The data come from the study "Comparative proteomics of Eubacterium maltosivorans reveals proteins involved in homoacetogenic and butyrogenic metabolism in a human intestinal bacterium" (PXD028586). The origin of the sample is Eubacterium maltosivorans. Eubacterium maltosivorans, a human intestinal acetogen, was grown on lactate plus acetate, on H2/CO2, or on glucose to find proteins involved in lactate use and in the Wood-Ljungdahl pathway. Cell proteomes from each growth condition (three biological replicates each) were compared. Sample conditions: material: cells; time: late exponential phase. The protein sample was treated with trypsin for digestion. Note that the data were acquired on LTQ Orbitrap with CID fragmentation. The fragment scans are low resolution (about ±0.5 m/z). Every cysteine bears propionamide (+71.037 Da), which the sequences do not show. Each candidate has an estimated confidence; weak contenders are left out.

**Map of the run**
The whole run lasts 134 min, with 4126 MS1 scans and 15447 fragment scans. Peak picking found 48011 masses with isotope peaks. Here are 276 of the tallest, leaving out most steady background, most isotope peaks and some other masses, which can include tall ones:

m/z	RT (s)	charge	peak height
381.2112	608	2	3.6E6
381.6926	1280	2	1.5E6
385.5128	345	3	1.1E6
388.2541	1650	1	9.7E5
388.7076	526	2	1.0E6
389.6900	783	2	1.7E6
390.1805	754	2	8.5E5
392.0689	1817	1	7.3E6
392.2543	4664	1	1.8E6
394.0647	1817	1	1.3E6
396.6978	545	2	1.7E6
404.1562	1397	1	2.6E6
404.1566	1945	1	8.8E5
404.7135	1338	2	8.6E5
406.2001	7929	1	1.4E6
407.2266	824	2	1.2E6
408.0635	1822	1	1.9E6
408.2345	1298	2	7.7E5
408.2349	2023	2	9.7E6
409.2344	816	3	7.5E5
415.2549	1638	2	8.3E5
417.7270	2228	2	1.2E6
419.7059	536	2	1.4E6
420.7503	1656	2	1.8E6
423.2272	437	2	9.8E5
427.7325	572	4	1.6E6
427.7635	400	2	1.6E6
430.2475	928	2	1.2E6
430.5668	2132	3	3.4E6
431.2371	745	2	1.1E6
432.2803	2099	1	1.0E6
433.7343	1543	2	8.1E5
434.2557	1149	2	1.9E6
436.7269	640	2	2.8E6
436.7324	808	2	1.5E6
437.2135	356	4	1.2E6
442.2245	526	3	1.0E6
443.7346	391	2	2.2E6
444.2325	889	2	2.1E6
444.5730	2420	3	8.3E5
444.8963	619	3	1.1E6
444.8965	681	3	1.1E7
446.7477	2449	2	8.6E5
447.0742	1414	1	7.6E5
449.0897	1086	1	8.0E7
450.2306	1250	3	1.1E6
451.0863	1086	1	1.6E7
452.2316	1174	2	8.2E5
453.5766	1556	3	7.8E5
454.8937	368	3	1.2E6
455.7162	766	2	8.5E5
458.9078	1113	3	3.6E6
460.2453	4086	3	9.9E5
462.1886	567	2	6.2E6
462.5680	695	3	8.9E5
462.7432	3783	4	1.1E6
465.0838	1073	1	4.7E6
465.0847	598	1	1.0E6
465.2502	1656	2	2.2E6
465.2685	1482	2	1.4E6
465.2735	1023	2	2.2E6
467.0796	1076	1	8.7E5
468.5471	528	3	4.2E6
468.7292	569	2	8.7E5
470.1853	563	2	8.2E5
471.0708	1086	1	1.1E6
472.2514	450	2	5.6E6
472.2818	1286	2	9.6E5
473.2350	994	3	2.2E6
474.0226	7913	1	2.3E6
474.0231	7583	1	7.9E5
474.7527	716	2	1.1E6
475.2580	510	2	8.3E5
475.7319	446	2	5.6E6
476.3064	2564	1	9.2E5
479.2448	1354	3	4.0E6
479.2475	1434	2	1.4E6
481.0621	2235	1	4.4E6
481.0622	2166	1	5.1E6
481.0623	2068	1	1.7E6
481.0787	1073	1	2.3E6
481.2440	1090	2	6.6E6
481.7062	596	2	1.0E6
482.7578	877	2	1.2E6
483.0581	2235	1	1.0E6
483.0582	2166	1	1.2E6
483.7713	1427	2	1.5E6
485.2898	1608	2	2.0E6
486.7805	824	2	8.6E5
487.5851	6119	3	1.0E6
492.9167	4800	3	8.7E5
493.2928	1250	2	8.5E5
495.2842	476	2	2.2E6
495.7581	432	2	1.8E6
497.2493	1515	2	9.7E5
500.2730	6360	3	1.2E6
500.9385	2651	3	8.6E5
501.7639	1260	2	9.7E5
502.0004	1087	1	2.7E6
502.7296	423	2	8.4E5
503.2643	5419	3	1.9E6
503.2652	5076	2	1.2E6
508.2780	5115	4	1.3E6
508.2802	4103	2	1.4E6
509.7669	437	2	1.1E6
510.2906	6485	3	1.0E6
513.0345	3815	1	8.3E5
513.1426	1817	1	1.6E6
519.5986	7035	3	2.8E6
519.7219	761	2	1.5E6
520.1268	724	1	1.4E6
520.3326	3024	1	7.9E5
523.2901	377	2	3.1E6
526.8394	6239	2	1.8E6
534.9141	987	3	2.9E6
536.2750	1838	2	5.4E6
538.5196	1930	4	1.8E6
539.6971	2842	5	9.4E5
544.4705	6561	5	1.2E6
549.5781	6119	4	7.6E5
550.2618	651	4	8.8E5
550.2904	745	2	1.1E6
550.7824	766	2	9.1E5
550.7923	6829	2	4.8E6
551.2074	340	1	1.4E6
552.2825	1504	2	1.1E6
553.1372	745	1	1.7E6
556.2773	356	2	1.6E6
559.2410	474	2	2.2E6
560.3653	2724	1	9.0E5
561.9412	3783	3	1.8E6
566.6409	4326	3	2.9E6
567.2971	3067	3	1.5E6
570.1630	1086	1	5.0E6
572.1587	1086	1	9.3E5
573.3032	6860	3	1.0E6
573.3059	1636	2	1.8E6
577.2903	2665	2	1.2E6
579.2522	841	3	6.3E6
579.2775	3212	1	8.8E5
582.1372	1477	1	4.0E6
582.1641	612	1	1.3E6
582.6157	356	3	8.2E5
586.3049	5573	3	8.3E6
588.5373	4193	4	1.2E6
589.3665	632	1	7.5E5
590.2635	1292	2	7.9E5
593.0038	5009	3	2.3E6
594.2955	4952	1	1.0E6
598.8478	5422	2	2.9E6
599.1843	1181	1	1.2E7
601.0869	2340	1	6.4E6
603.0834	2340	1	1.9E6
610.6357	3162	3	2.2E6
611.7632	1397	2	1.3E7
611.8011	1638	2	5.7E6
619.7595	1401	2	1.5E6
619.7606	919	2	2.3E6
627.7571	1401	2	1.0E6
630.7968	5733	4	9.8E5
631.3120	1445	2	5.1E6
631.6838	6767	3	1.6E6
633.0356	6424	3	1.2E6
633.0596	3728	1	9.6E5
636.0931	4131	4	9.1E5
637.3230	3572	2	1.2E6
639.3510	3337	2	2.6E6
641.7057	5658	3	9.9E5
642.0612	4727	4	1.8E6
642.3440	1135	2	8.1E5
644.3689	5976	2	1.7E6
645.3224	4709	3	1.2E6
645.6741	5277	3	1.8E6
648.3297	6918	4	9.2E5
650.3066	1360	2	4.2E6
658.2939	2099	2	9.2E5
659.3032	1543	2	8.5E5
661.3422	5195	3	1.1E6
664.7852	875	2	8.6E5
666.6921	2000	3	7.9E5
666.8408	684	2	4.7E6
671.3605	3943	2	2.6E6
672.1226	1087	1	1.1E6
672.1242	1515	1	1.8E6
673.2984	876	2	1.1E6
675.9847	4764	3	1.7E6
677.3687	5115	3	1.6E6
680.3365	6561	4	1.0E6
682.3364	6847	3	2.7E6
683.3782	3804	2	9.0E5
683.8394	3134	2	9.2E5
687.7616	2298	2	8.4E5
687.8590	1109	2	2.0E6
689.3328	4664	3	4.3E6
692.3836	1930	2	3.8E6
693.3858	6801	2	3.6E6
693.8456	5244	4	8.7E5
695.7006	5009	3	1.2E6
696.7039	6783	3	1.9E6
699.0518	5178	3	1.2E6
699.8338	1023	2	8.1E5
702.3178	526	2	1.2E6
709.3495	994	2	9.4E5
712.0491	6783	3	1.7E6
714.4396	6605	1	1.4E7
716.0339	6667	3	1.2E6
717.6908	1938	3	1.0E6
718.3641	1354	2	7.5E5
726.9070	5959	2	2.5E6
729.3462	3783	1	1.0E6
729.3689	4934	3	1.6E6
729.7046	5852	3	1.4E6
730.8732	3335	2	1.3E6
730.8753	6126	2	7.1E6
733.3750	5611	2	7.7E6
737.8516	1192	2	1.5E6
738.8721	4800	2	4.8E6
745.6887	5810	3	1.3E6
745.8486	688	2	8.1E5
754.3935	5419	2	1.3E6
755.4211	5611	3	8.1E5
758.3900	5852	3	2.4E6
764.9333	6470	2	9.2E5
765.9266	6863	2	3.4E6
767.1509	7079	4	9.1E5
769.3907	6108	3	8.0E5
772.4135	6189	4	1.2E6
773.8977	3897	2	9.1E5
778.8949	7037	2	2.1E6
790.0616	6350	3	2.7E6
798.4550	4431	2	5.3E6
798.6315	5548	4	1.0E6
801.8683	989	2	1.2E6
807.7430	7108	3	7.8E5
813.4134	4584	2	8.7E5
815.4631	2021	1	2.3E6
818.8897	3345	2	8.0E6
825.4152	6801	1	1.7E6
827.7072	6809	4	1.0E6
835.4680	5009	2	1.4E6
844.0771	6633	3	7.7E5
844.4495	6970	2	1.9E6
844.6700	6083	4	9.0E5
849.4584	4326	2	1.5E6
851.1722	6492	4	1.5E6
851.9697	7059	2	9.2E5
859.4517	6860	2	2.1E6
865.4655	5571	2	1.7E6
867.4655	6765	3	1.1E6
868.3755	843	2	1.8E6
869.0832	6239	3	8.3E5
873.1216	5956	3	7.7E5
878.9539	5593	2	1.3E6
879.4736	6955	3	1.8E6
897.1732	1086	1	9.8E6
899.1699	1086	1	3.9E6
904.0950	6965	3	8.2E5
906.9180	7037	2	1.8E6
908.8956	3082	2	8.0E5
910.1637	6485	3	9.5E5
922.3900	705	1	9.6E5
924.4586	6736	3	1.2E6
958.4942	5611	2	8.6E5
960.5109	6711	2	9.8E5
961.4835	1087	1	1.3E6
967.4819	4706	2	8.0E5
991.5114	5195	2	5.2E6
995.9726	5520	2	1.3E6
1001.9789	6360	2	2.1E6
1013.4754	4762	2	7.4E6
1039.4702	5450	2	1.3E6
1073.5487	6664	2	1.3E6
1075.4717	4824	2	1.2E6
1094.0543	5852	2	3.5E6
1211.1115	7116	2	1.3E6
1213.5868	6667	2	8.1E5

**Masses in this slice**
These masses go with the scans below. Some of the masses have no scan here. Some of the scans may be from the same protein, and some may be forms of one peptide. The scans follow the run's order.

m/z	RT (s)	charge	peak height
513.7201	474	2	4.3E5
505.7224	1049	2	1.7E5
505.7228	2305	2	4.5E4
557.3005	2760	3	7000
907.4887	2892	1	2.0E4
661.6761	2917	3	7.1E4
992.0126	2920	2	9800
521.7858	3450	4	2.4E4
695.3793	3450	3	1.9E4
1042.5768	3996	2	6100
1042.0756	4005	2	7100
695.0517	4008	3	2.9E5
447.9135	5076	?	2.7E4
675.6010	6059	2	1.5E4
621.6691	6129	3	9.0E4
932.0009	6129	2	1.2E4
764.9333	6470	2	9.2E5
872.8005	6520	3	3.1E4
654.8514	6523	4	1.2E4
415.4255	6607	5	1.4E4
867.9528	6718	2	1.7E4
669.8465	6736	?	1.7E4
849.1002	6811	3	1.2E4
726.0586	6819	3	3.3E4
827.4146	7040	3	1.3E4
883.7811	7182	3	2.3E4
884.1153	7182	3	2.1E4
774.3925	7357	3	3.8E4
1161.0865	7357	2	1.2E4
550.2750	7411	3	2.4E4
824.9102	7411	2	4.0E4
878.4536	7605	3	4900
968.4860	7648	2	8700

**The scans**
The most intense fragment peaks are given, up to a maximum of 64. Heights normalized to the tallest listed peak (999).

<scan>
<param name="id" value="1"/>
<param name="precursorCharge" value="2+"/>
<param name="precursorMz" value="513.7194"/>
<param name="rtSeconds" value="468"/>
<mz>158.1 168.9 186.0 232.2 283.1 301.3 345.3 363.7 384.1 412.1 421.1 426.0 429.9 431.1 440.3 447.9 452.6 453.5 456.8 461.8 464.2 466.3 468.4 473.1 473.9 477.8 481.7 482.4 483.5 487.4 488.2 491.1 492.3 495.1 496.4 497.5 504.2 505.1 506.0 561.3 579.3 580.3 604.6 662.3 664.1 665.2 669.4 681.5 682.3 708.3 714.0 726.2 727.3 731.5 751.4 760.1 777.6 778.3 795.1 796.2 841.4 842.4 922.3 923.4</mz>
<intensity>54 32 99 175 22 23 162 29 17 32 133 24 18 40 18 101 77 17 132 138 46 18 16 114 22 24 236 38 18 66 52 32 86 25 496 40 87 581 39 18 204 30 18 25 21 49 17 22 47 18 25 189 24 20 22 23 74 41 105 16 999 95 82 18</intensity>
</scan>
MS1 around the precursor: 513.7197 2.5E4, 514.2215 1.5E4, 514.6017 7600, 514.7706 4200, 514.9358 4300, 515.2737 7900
Proposed peptides:
  NADM(ox)SM(ox)LGR (confidence 0.99)
Protein: Chaperonin GroEL (groL, A0A4P9CBZ7)
Ions assigned:
841.4 y7
505.1 parent-H2O^2
579.3 y5
726.2 y6
232.2 y2
345.3 y3
421.1 y7^2
456.8 y8^2
795.1 b7
447.9 y8-H2O^2 or b4
186.0 b2
842.4 y7+i
492.3 y4
665.2 b6-NH3
682.3 b6
778.3 b7-NH3
431.1 b4-NH3
168.9 b2-NH3
580.3 y5+i
363.7 y6^2
727.3 y6+i
301.3 b3
283.1 b3-H2O
664.1 b6-H2O
796.2 b7+i

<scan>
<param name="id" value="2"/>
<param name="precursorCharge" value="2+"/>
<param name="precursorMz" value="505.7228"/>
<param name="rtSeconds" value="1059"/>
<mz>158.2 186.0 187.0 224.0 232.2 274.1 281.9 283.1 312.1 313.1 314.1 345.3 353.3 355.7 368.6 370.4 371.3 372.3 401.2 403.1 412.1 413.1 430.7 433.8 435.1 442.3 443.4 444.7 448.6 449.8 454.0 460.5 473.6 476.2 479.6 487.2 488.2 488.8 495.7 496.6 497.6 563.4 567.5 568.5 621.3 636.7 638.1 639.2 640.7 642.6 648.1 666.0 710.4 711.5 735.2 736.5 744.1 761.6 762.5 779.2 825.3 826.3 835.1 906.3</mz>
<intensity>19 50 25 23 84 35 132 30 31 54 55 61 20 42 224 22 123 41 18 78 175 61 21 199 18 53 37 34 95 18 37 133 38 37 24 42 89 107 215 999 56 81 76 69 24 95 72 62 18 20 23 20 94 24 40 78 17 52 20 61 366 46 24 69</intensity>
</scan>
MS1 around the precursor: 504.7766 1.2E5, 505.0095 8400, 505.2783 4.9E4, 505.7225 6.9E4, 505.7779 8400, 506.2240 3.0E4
Compared with scan 1, this peptide measures about 15.99 Da lighter. The peaks in common include scan 1's b2, y2 and y3. Shifted by that mass: that scan's y4 to 476.2, y5 to 563.4, y6 to 710.4, y7 to 825.3.
Proposed peptides:
  NADM(ox)SMLGR (confidence 0.99)
Protein: Chaperonin GroEL (groL, A0A4P9CBZ7)
Ions assigned:
496.6 parent-H2O^2
825.3 y7
710.4 y6
232.2 y2
563.4 y5
345.3 y3
186.0 b2
826.3 y7+i
476.2 y4
711.5 y6+i

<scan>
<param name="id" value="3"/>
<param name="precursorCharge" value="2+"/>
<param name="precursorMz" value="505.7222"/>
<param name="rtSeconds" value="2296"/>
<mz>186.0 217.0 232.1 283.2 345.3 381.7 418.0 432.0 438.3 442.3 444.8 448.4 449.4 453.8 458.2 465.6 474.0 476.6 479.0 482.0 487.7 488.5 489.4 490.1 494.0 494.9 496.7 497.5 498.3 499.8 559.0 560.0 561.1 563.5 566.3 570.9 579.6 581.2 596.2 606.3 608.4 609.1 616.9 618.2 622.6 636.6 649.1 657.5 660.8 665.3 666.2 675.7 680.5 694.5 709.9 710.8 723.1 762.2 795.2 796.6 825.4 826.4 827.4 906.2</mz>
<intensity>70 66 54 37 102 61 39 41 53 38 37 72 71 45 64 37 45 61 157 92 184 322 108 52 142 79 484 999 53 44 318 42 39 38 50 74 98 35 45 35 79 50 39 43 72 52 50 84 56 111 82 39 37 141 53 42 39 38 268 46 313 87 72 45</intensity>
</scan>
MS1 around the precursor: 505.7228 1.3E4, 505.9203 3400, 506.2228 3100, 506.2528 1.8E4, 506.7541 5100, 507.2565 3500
Same precursor as scan 2, but 21 min later. A modification may sit on another residue here, which would move the fragments between the two sites. Recurring here: that scan's b2, y2, y3 and y7.
Proposed peptides:
  NADMSM(ox)LGR (confidence 0.50)
  NADM(ox)SMLGR (confidence 0.45)
The peaks do not settle the modification site.
Protein: Chaperonin GroEL (groL, A0A4P9CBZ7)
Ions assigned, assuming the first:
496.7 parent-H2O^2
825.4 y7
345.3 y3
826.4 y7+i
186.0 b2
232.1 y2
283.2 b3-H2O

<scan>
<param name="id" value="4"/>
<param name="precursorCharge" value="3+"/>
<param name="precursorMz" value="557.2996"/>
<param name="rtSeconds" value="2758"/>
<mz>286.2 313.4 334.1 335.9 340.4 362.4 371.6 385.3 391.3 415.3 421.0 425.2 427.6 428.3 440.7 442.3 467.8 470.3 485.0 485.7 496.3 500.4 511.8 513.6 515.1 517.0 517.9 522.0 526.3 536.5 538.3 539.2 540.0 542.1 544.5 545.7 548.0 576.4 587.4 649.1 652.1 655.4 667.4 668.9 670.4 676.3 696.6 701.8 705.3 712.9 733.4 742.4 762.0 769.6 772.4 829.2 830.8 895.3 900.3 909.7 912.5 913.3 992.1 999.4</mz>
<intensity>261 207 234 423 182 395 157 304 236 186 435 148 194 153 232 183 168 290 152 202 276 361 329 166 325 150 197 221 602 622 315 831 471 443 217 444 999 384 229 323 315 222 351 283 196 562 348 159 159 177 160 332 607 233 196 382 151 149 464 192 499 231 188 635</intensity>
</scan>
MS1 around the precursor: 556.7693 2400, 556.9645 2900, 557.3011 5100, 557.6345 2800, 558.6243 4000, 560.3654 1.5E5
Proposed peptides:
  EGNRNVVAGANPMVLK isolated at M+1 (confidence 0.99)
Protein: Chaperonin GroEL (groL, A0A4P9CBZ7)
Ions assigned:
999.4 y10
762.0 b15^2
900.3 y9
542.1 b11^2
421.0 b8^2
829.2 y8
500.4 y10^2
742.4 y14^2
385.3 b7^2
286.2 b5^2
772.4 y7
415.3 y8^2
705.3 b14^2
485.0 b10^2

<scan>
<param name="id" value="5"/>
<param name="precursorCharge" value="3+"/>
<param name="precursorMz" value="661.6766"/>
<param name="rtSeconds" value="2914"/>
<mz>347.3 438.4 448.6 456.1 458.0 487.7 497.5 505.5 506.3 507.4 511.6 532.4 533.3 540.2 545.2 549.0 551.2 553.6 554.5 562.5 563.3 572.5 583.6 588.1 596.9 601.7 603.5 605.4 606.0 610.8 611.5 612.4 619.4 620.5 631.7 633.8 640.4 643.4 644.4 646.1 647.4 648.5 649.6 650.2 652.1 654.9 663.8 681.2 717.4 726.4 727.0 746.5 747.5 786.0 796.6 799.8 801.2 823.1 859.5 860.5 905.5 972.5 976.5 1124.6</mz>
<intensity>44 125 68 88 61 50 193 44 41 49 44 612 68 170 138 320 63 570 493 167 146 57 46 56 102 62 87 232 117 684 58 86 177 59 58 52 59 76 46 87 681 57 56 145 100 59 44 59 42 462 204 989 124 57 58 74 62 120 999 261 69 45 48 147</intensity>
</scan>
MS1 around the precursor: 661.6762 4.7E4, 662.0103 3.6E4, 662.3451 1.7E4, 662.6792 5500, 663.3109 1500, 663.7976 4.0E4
Proposed peptides:
  (pyro)-QVKVDKDNTIIVDGQGDR (confidence 0.99)
Protein: Chaperonin GroEL (groL, A0A4P9CBZ7)
Ions assigned:
859.5 y8
746.5 y7
610.8 b11-H2O^2
647.4 y6
532.4 y5
726.4 b13^2
549.0 y15^3
860.5 y8+i
497.5 b9-H2O^2
619.4 b11^2
1124.6 b10
438.4 b4
747.5 y7+i
823.1 y15^2
652.1 y12^2
456.1 b8^2
533.3 y5+i
796.6 b7
648.5 y6+i
347.3 y3

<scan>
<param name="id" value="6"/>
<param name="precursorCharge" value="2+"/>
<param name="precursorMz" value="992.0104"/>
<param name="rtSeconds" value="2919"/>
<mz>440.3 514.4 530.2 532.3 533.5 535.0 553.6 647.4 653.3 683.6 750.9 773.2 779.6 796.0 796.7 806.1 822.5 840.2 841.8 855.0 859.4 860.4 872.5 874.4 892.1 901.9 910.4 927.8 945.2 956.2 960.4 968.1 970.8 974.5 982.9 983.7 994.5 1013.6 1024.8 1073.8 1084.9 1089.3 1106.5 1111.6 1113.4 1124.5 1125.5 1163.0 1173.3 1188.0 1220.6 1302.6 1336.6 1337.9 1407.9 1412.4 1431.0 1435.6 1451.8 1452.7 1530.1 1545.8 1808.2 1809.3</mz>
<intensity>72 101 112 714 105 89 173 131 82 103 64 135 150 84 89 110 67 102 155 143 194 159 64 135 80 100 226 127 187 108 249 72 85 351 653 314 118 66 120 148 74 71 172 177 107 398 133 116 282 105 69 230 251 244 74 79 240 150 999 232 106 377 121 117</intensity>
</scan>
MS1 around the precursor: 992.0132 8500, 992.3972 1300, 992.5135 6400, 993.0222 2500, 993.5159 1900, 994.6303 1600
The same neutral mass as scan 5, in a different charge state and at about the same time. Shared peaks include scan 5's b10, y5, y6 and y8.
Proposed peptides:
  (pyro)-QVKVDKDNTIIVDGQGDR (confidence 0.99)
Protein: Chaperonin GroEL (groL, A0A4P9CBZ7)
Ions assigned:
1451.8 b13
532.3 y5
982.9 parent-H2O^2
1124.5 b10
1545.8 y14
1336.6 b12
1452.7 b13+i
1302.6 y12
910.4 b8
859.4 y8
1106.5 b10-H2O
1073.8 y10
1125.5 b10+i
647.4 y6
994.5 b9-NH3
533.5 y5+i
653.3 a6
1220.6 b11-NH3

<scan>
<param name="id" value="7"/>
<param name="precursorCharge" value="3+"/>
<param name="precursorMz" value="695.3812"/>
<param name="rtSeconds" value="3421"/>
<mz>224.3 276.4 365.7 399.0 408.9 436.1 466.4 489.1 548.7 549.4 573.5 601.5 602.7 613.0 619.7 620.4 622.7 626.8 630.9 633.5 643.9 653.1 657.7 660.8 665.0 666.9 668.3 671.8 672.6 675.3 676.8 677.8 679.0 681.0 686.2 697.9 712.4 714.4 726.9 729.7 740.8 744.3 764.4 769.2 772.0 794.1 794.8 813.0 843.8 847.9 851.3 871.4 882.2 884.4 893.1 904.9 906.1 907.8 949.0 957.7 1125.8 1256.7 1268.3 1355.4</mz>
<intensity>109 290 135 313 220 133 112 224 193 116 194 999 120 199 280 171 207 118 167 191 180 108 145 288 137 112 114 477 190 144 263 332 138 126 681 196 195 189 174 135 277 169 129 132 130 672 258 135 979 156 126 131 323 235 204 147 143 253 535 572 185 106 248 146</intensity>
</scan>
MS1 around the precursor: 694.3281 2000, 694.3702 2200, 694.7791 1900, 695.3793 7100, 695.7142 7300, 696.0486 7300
Proposed peptides:
  AVEVVVDELKAN(deam)SKPVETR (confidence 0.95)
Protein: Chaperonin GroEL (groL, A0A4P9CBZ7)
Ions assigned:
601.5 y5
843.8 y15^2
794.1 y14^2
957.7 y17^2
671.8 y18^3
399.0 b4
276.4 y2
408.9 y7^2
622.7 y11^2
893.1 y16^2
712.4 b7 or y6-NH3
744.3 y13^2
904.9 b17^2
729.7 y6
602.7 y5+i
466.4 y8^2

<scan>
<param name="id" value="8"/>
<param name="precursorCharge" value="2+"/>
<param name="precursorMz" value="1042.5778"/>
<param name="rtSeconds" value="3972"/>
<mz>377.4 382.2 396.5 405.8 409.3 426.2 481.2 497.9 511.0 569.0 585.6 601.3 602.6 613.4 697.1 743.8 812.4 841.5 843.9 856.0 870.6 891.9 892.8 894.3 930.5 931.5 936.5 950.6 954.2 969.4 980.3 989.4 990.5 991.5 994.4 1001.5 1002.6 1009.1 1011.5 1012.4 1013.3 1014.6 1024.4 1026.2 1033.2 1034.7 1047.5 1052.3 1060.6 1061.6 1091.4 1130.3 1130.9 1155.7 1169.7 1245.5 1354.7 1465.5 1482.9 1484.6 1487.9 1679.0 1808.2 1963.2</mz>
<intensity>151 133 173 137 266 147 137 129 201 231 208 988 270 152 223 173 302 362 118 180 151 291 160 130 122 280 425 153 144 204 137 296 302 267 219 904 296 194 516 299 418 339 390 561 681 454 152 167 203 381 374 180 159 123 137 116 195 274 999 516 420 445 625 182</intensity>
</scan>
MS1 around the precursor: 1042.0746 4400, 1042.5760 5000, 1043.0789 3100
Proposed peptides:
  AVEVVVDELKANSKPVETR isolated at M+1 (confidence 0.99)
Protein: Chaperonin GroEL (groL, A0A4P9CBZ7)
Ions assigned:
1482.9 b14
601.3 y5
1001.5 y9
1033.2 parent-H2O^2
1808.2 b17
1679.0 b16
841.5 b8
1002.6 y9+i
1354.7 b13
930.5 y8

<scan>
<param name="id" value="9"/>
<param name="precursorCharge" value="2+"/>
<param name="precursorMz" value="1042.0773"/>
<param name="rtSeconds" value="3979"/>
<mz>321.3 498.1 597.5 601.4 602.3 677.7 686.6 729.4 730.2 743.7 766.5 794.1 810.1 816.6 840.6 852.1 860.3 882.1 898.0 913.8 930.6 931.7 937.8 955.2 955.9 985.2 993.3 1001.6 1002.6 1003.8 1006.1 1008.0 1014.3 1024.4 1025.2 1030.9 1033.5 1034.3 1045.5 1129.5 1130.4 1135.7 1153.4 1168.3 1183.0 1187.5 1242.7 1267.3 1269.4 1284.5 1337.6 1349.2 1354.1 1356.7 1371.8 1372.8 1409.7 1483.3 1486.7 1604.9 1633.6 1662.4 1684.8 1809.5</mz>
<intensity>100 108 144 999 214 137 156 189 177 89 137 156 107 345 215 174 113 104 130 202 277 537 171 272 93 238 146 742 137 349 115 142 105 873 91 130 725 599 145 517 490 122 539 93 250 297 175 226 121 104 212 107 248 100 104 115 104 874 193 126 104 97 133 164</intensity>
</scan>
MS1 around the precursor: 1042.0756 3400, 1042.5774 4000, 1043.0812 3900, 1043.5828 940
Proposed peptides:
  AVEVVVDELKANSKPVETR (confidence 0.99)
Protein: Chaperonin GroEL (groL, A0A4P9CBZ7)
Ions assigned:
601.4 y5
1001.6 y9
1033.5 parent-H2O^2
1153.4 b11
1129.5 y10
816.6 y7
930.6 y8
955.2 b18^2
602.3 y5+i
1337.6 b13-NH3
1486.7 y13
729.4 y6
1242.7 y11
686.6 y12^2
597.5 b6
1002.6 y9+i
1684.8 y15
1135.7 b11-H2O
498.1 b5
1371.8 y12

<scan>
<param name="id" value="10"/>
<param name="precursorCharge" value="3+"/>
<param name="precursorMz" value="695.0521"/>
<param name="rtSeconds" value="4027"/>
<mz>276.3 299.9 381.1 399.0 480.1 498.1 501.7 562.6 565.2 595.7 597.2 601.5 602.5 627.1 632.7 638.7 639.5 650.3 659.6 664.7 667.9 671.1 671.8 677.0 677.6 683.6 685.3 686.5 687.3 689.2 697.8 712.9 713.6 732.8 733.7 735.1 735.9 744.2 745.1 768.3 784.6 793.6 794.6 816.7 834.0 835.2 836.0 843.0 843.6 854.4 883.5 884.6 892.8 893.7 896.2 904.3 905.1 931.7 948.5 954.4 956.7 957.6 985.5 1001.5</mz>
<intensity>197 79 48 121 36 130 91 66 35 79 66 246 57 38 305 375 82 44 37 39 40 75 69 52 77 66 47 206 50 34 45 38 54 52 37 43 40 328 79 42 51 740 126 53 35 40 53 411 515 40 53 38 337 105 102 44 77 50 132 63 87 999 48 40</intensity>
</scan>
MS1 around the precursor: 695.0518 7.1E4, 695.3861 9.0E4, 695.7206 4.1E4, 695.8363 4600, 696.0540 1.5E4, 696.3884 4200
Same neutral mass as scan 9, in a different charge state. Recurring here: that scan's b5, b6, y9 and y12^2.
Proposed peptides:
  AVEVVVDELKANSKPVETR (confidence 0.99)
Protein: Chaperonin GroEL (groL, A0A4P9CBZ7)
Ions assigned:
793.6 y14^2
843.0 y15^2
638.7 y17^3
892.8 y16^2
744.2 y13^2
686.5 y12^2
276.3 y2
498.1 b5
399.0 b4
501.7 y9^2
956.7 y17^2
299.9 b3
597.2 b6
954.4 b9
381.1 b4-H2O
1001.5 y9
480.1 b5-H2O
565.2 y10^2

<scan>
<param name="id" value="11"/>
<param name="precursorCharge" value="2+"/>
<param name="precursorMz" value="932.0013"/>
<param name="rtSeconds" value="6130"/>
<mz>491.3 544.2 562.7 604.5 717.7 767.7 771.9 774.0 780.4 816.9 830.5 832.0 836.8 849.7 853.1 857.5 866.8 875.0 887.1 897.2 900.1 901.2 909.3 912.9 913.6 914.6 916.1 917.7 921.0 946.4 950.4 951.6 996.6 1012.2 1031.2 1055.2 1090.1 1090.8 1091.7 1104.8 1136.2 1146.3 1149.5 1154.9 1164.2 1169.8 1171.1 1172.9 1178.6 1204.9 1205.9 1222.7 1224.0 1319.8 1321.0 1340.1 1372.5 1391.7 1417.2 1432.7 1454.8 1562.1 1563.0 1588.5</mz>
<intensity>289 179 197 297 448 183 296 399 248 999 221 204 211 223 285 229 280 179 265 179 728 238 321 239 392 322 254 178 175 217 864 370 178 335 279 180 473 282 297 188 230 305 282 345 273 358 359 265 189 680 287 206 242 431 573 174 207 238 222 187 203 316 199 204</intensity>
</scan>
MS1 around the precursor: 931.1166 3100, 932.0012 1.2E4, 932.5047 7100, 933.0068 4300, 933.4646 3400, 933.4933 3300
Proposed peptides:
  MVAELDNPYILITDKK (confidence 0.99)
Protein: Chaperonin GroEL (groL, A0A4P9CBZ7)
Ions assigned:
1204.9 y10
717.7 y6
1319.8 y11
1562.1 y13
604.5 y5
491.3 y4
1205.9 y10+i
1090.8 y9
866.8 y15^2
830.5 y7
1563.0 y13+i
544.2 b5

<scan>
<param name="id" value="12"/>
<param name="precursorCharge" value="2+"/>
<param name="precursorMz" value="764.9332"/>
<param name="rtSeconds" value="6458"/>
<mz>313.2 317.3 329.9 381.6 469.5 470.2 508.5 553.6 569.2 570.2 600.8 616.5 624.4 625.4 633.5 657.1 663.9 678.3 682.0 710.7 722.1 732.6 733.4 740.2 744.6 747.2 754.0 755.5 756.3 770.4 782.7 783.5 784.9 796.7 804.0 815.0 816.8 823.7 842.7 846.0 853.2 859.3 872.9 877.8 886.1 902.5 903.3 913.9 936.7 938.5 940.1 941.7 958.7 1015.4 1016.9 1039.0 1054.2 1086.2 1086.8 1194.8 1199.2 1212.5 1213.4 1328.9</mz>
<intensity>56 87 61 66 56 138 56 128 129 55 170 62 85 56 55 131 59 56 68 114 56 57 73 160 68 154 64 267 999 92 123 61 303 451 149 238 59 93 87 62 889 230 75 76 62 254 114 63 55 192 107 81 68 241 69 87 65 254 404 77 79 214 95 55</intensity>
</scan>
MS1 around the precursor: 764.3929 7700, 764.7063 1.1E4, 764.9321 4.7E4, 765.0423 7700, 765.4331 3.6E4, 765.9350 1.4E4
Proposed peptides:
  ESLIAGVDKLADAVK (confidence 0.99)
Protein: Chaperonin GroEL (groL, A0A4P9CBZ7)
Ions assigned:
1086.8 y11
1015.4 y10
859.3 y8
1212.5 b12
657.1 y13^2
1213.4 b12+i
329.9 b3

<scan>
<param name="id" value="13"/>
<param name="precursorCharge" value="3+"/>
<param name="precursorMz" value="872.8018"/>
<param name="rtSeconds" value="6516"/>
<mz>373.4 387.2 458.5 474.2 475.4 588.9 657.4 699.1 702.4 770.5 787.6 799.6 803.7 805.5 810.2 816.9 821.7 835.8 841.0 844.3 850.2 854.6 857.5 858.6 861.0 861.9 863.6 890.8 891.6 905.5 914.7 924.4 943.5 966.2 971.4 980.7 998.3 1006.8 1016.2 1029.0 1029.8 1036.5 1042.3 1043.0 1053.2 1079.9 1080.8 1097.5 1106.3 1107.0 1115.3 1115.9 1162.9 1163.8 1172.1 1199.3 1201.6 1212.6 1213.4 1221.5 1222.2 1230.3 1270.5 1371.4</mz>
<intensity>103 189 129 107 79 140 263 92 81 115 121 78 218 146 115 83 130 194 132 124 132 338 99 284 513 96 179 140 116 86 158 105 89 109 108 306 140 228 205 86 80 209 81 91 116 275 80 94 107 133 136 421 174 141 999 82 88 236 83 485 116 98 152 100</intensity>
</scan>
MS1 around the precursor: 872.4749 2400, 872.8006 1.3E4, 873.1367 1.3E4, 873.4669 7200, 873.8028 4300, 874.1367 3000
Proposed peptides:
  EVATKTNDVAGDGTTTATLLAQAIVR (confidence 0.90)
Protein: Chaperonin GroEL (groL, A0A4P9CBZ7)
Ions assigned:
1172.1 b24^2
1221.5 b25^2
1115.9 b23^2
980.7 b20^2
858.6 b18-H2O^2
1079.9 b22^2
657.4 y6
1016.2 b21^2
387.2 y3
458.5 y4
770.5 y7
924.4 b19^2
1201.6 b12
816.9 b17^2

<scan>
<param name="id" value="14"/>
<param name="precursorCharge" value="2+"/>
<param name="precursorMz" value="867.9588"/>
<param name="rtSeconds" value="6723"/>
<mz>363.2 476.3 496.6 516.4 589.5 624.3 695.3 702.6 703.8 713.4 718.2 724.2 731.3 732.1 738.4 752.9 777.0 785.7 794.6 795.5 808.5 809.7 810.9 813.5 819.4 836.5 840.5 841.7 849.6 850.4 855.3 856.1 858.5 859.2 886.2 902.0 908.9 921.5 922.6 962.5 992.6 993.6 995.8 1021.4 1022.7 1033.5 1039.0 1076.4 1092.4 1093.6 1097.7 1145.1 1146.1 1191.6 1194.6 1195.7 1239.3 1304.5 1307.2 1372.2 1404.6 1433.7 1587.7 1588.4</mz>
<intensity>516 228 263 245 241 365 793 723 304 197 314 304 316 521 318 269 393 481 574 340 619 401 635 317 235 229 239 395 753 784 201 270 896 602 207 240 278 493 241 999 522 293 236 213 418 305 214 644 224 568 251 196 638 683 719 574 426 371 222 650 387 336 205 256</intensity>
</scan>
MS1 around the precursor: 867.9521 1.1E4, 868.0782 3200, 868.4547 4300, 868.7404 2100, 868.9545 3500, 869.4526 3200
Against scan 11, this peptide measures about 128.09 Da lighter. Moved by the same mass: that scan's y4 to 363.2 (y3 here), y5 to 476.3 (y4 here), y6 to 589.5 (y5 here), y7 to 702.6 (y6 here), y9 to 962.5 (y8 here).
Proposed peptides:
  MVAELDNPYILITDK (confidence 0.99)
Protein: Chaperonin GroEL (groL, A0A4P9CBZ7)
Ions assigned:
962.5 y8
702.6 y6
1191.6 y10
1076.4 y9
363.2 y3
1304.5 y11
1433.7 y12
1033.5 b9
703.8 y6+i
752.9 y13^2
516.4 a5
589.5 y5
476.3 y4

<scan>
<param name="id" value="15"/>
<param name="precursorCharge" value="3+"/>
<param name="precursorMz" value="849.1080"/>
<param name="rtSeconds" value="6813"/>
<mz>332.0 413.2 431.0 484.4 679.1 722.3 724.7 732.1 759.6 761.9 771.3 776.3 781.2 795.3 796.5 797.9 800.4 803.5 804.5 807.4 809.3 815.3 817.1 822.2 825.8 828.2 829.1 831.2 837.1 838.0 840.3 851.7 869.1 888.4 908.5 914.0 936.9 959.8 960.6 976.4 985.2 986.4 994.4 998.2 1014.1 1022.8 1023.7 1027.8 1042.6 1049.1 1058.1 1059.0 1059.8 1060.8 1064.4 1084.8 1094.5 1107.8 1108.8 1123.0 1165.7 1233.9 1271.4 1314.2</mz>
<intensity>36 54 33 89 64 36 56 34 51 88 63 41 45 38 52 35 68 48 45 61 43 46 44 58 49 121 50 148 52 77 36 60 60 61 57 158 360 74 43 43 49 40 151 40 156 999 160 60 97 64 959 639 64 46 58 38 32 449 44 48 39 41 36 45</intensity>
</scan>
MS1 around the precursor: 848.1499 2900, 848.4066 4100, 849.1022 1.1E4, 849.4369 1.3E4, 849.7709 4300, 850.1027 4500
Proposed peptides:
  TN(deam)DVAGDGTTTATLLAQAIVREGNR (confidence 0.45)
  TNDVAGDGTTTATLLAQAIVREGNR isolated at M+1 (confidence 0.15)
  TNDVAGDGTTTATLLAQAIVREGN(deam)R (confidence 0.10)
  TNDVAGDGTTTATLLAQ(deam)AIVREGNR (confidence 0.10)
  something unlisted (confidence 0.20)
Protein: Chaperonin GroEL (groL, A0A4P9CBZ7), if the peptide is right
Ions assigned, assuming the first:
1022.8 y20^2
1058.1 y21^2
1107.8 y22^2
936.9 y18^2
994.4 y19^2
1042.6 y9
332.0 b3
431.0 b4

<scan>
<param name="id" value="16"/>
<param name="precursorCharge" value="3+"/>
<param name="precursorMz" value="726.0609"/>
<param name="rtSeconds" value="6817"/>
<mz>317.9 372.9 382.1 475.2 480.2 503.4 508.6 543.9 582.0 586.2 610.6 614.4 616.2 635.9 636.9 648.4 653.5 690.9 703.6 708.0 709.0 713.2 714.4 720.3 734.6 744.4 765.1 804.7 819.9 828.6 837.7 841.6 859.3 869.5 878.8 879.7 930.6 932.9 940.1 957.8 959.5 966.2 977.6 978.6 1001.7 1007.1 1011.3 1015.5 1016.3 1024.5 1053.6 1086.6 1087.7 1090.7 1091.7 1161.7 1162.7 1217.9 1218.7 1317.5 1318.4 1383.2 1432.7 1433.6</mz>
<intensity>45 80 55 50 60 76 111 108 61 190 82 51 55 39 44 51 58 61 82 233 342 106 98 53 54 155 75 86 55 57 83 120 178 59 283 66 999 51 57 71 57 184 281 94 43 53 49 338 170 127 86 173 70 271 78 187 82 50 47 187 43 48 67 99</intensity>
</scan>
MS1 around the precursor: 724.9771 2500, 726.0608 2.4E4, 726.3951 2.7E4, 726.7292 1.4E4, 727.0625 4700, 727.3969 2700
Relative to scan 12, this peptide measures about 647.31 Da heavier. The peaks in common include that scan's y8 and y11. Shifted by that mass: that scan's b3 to 977.6 (b9 here).
Proposed peptides:
  FSADARESLIAGVDKLADAVK (confidence 0.99)
Protein: Chaperonin GroEL (groL, A0A4P9CBZ7)
Ions assigned:
930.6 b18^2
1015.5 y10 or b20^2
878.8 y17^2
977.6 b9
1090.7 b10
708.0 b14-H2O^2
586.2 y17^3
1161.7 b11
1317.5 b13
966.2 b19^2
859.3 y8
1086.6 y11
744.4 y7
841.6 y8-H2O
508.6 y10^2
543.9 y11^2
978.6 b9+i
837.7 b16^2
1162.7 b11+i
372.9 y7^2
1091.7 b10+i
503.4 y5
765.1 y15^2
1087.7 y11+i
1432.7 b14
959.5 b9-H2O
616.2 y6
1318.4 b13+i

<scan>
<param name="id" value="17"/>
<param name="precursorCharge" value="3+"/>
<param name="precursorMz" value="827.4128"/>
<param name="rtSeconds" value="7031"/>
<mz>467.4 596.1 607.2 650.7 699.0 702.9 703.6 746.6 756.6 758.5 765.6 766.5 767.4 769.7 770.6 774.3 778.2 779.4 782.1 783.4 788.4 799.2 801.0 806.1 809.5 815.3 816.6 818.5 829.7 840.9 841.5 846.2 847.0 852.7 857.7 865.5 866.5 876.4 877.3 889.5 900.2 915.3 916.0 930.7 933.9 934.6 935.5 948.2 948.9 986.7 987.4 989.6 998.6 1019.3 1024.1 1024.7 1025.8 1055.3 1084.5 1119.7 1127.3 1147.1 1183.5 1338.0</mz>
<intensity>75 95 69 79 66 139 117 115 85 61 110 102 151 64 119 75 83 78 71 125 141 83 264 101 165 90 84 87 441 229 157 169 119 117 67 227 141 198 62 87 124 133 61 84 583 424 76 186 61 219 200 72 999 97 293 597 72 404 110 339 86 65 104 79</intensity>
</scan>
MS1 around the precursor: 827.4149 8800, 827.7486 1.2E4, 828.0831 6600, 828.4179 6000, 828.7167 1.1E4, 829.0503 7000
Proposed peptides:
  EIELEDAFENM(ox)GAQLVKEVATK (confidence 0.90)
Protein: Chaperonin GroEL (groL, A0A4P9CBZ7)
Ions assigned:
998.6 y18^2
933.9 y17^2
1055.3 y19^2
1119.7 y20^2
840.9 y15^2
876.4 y16^2
767.4 y14^2
788.4 b14-H2O^2
702.9 y13^2
774.3 y7
467.4 b4-H2O
989.6 y18-H2O^2
758.5 y14-H2O^2

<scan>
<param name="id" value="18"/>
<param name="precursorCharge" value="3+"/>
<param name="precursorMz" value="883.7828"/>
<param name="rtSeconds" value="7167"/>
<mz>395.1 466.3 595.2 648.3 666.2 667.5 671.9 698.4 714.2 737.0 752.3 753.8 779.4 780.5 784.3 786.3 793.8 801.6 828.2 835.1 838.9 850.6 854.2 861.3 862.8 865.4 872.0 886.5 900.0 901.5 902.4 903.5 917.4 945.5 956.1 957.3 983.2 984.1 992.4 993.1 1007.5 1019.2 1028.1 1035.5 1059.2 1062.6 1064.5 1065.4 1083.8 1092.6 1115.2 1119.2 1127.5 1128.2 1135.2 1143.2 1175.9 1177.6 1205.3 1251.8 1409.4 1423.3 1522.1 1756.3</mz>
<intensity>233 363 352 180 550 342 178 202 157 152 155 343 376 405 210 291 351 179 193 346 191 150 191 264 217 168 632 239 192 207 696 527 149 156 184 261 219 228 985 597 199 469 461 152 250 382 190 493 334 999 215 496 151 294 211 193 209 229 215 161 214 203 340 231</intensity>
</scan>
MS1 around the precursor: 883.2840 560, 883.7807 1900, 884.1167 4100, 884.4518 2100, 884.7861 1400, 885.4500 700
Proposed peptides:
  EAKAQVASISAADTEIGDLIAEAM(ox)TK (confidence 0.90)
Protein: Chaperonin GroEL (groL, A0A4P9CBZ7)
Ions assigned:
1092.6 b22^2
992.4 b20^2
666.2 y6
1119.2 b23-H2O^2
1019.2 b21-H2O^2
1028.1 b21^2
779.4 y7
466.3 y4
595.2 y5
793.8 b16^2
1083.8 b22-H2O^2
1128.2 b23^2
395.1 y3
1177.6 y11
784.3 b16-H2O^2
698.4 b7
1007.5 y9
1064.5 y10
648.3 y6-H2O
1251.8 y25-H2O^2 or b25^2
737.0 b15^2
1127.5 b12

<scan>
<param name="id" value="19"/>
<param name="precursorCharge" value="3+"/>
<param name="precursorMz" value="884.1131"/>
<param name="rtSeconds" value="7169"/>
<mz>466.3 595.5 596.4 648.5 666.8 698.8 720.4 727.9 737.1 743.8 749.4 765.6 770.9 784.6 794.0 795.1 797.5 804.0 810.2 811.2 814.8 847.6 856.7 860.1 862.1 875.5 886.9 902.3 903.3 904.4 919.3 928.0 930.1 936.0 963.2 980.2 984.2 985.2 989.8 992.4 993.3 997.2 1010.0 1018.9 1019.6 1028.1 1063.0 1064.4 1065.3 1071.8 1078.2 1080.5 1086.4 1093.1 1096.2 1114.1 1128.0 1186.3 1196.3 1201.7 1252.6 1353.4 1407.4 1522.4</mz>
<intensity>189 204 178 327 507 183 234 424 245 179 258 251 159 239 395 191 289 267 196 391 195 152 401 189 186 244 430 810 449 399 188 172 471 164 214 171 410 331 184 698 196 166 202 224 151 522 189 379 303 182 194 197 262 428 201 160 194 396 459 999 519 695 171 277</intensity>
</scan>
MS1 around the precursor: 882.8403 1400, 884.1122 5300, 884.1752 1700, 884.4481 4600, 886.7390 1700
Proposed peptides:
  EAKAQVASISAADTEIGDLIAEAM(ox)TK isolated at M+1 (confidence 0.95)
Protein: Chaperonin GroEL (groL, A0A4P9CBZ7)
Ions assigned:
1201.7 b24^2
992.4 b20^2
1028.1 b21^2
1252.6 b25^2
727.9 b15-H2O^2
1064.4 y10
1065.3 y10+i
797.5 y15^2
1522.4 y14
737.1 b15^2
1018.9 b21-H2O^2
1128.0 b23^2
1407.4 y13
936.0 b19^2

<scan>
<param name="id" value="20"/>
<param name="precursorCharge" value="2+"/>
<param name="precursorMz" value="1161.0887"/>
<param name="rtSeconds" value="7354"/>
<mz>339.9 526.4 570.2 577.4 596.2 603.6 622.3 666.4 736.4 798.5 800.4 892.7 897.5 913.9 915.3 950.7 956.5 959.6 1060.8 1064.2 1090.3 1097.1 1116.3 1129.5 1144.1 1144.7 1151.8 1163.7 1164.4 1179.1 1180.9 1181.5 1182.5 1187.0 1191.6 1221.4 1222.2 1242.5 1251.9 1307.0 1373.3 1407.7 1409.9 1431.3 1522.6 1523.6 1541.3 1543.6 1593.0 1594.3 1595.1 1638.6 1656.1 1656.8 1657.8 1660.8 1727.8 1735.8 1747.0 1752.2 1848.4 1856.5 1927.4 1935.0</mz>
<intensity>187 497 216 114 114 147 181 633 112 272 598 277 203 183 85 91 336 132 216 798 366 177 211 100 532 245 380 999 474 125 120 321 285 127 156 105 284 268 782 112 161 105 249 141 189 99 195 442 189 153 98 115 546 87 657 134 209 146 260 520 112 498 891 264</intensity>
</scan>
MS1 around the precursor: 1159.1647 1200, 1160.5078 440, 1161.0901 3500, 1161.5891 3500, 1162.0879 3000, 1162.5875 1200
Proposed peptides:
  AQVASISAADTEIGDLIAEAM(ox)TK (confidence 0.90)
Protein: Chaperonin GroEL (groL, A0A4P9CBZ7)
Ions assigned:
1927.4 b20
666.4 y6
1656.1 b17
1752.2 y17
1151.8 parent-H2O^2
892.7 y8
1935.0 y19-NH3
1144.7 b12
897.5 b10-NH3
577.4 y5-H2O
1307.0 y12
1407.7 y13

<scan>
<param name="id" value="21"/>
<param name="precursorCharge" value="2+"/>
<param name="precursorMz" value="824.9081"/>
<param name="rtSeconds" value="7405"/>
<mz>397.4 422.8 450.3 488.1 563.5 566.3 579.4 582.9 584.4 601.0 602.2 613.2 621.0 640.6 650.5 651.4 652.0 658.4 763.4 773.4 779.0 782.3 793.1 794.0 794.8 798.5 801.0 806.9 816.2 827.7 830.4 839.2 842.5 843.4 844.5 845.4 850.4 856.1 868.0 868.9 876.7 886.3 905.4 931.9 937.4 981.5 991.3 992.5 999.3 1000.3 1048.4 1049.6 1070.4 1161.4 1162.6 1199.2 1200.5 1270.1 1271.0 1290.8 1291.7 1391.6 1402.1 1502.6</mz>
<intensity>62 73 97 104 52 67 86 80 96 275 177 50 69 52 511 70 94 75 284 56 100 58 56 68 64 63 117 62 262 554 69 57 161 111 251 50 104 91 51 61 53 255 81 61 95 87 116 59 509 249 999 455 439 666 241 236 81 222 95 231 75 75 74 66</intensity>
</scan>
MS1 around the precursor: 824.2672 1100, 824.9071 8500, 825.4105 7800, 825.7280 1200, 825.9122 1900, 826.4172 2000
Proposed peptides:
  AADTEIGDLIAEAMTK (confidence 0.99)
Protein: Chaperonin GroEL (groL, A0A4P9CBZ7)
Ions assigned:
1048.4 y10
1161.4 y11
650.5 y6
999.3 b10
1049.6 y10+i
1070.4 b11
763.4 y7
601.0 b6
886.3 b9
1000.3 b10+i
1199.2 b12
991.3 y9
488.1 b5
450.3 y4
981.5 b10-H2O
658.4 b7
1391.6 y13
651.4 y6+i
1502.6 b15
992.5 y9+i
773.4 b8

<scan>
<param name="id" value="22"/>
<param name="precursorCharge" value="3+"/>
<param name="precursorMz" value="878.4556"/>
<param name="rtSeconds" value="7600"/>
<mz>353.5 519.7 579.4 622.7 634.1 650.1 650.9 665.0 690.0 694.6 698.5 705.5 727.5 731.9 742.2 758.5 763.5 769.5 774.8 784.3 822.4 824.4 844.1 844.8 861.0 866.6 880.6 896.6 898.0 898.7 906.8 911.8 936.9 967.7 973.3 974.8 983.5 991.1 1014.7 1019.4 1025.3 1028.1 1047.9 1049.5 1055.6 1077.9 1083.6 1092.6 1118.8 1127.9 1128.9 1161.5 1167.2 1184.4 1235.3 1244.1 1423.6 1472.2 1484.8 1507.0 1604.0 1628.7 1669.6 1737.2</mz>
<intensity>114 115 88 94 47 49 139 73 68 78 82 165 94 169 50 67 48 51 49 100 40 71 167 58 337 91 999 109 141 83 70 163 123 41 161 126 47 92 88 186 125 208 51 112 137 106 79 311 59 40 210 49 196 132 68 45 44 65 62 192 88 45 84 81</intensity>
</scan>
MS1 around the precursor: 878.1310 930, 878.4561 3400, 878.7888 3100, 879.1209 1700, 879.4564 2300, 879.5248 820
Against scan 18, the neutral mass is about 15.98 Da lighter. Recurring here: scan 18's b7, b21^2 and b22^2. Moved by the same mass: that scan's y5 to 579.4, y6 to 650.1, y7 to 763.5, y11 to 1161.5.
Proposed peptides:
  EAKAQVASISAADTEIGDLIAEAMTK (confidence 0.90)
Protein: Chaperonin GroEL (groL, A0A4P9CBZ7)
Ions assigned:
880.6 b9-H2O
1092.6 b22^2
1028.1 b21^2
1019.4 b21-H2O^2 or b21-NH3^2
784.3 b16-H2O^2
579.4 y5
698.5 b7
1083.6 b22-H2O^2
1235.3 b25-H2O^2
650.1 y6
1161.5 y11
763.5 y7
983.5 b20-H2O^2
967.7 b10-H2O
822.4 b17^2

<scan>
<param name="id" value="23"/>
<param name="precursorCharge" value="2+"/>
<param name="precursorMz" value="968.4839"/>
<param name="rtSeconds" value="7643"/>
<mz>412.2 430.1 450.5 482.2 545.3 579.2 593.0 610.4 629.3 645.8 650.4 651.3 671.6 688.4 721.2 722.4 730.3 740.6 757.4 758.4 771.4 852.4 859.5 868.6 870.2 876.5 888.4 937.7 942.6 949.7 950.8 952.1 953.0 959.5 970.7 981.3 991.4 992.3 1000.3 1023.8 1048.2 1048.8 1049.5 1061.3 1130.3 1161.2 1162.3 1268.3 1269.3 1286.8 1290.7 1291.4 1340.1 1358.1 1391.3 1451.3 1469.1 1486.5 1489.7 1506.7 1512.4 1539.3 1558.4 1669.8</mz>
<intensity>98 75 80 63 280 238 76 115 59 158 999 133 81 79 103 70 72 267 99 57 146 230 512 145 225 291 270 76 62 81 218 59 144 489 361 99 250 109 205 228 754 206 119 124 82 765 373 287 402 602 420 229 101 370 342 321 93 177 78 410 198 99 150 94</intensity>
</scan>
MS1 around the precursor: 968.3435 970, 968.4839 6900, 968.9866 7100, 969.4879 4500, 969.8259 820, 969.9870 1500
Relative to scan 21, this peptide measures about 287.15 Da heavier. Recurring here: scan 21's y6 and y9. Shifted by that mass: scan 21's b6 to 888.4 (b9 here), b10 to 1286.8 (b13 here).
Proposed peptides:
  SISAADTEIGDLIAEAMTK (confidence 0.99)
Protein: Chaperonin GroEL (groL, A0A4P9CBZ7)
Ions assigned:
650.4 y6
1286.8 b13
859.5 y8-NH3 or y17-H2O^2
959.5 parent-H2O^2
1290.7 y12
1506.7 y14
876.5 y8
545.3 b6
888.4 b9
991.4 y9
579.2 y5
645.8 y12^2
868.6 y17^2
651.3 y6+i
992.3 y9+i
757.4 b8-H2O
412.2 b5-H2O
1489.7 y14-NH3
430.1 b5
629.3 b7-NH3
758.4 b8-H2O+i

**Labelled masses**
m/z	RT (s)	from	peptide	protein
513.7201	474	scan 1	NADM(ox)SM(ox)LGR	groL
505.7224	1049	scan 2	NADM(ox)SMLGR	groL
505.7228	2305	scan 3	NADMSM(ox)LGR (site uncertain)	groL
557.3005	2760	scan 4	EGNRNVVAGANPMVLK isolated at M+1	groL
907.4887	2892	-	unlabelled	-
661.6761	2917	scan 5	(pyro)-QVKVDKDNTIIVDGQGDR	groL
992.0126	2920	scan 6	(pyro)-QVKVDKDNTIIVDGQGDR	groL
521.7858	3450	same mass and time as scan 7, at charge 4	AVEVVVDELKAN(deam)SKPVETR	groL
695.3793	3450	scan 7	AVEVVVDELKAN(deam)SKPVETR	groL
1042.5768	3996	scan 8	AVEVVVDELKANSKPVETR isolated at M+1	groL
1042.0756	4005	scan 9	AVEVVVDELKANSKPVETR	groL
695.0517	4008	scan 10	AVEVVVDELKANSKPVETR	groL
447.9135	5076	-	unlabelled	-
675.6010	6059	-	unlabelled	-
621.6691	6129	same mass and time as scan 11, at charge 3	MVAELDNPYILITDKK	groL
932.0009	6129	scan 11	MVAELDNPYILITDKK	groL
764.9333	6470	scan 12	ESLIAGVDKLADAVK	groL
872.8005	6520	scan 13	EVATKTNDVAGDGTTTATLLAQAIVR	groL
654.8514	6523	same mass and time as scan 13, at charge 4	EVATKTNDVAGDGTTTATLLAQAIVR	groL
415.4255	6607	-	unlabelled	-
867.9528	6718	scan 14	MVAELDNPYILITDK	groL
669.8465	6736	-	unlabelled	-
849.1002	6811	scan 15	TN(deam)DVAGDGTTTATLLAQAIVREGNR (only a guess)	groL, if the peptide is right
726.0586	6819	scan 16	FSADARESLIAGVDKLADAVK	groL
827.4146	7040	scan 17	EIELEDAFENM(ox)GAQLVKEVATK	groL
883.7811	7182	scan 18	EAKAQVASISAADTEIGDLIAEAM(ox)TK	groL
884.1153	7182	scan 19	EAKAQVASISAADTEIGDLIAEAM(ox)TK isolated at M+1	groL
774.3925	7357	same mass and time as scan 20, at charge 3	AQVASISAADTEIGDLIAEAM(ox)TK	groL
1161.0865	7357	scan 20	AQVASISAADTEIGDLIAEAM(ox)TK	groL
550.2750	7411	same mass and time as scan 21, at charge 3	AADTEIGDLIAEAMTK	groL
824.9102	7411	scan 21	AADTEIGDLIAEAMTK	groL
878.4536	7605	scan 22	EAKAQVASISAADTEIGDLIAEAMTK	groL
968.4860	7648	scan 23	SISAADTEIGDLIAEAMTK	groL

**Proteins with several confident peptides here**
- Scans 1, 2, 3, 4, 5, 6, 7, 8, 9, 10, 11, 12, 13, 14, 16, 17, 18, 19, 20, 21, 22 and 23: 14 peptides of Chaperonin GroEL (groL, A0A4P9CBZ7). These scans cover residues 7-27, 58-116, 122-166, 209-224, 309-317 and 320-337 of its 542 residues. Scan 15 may belong here too.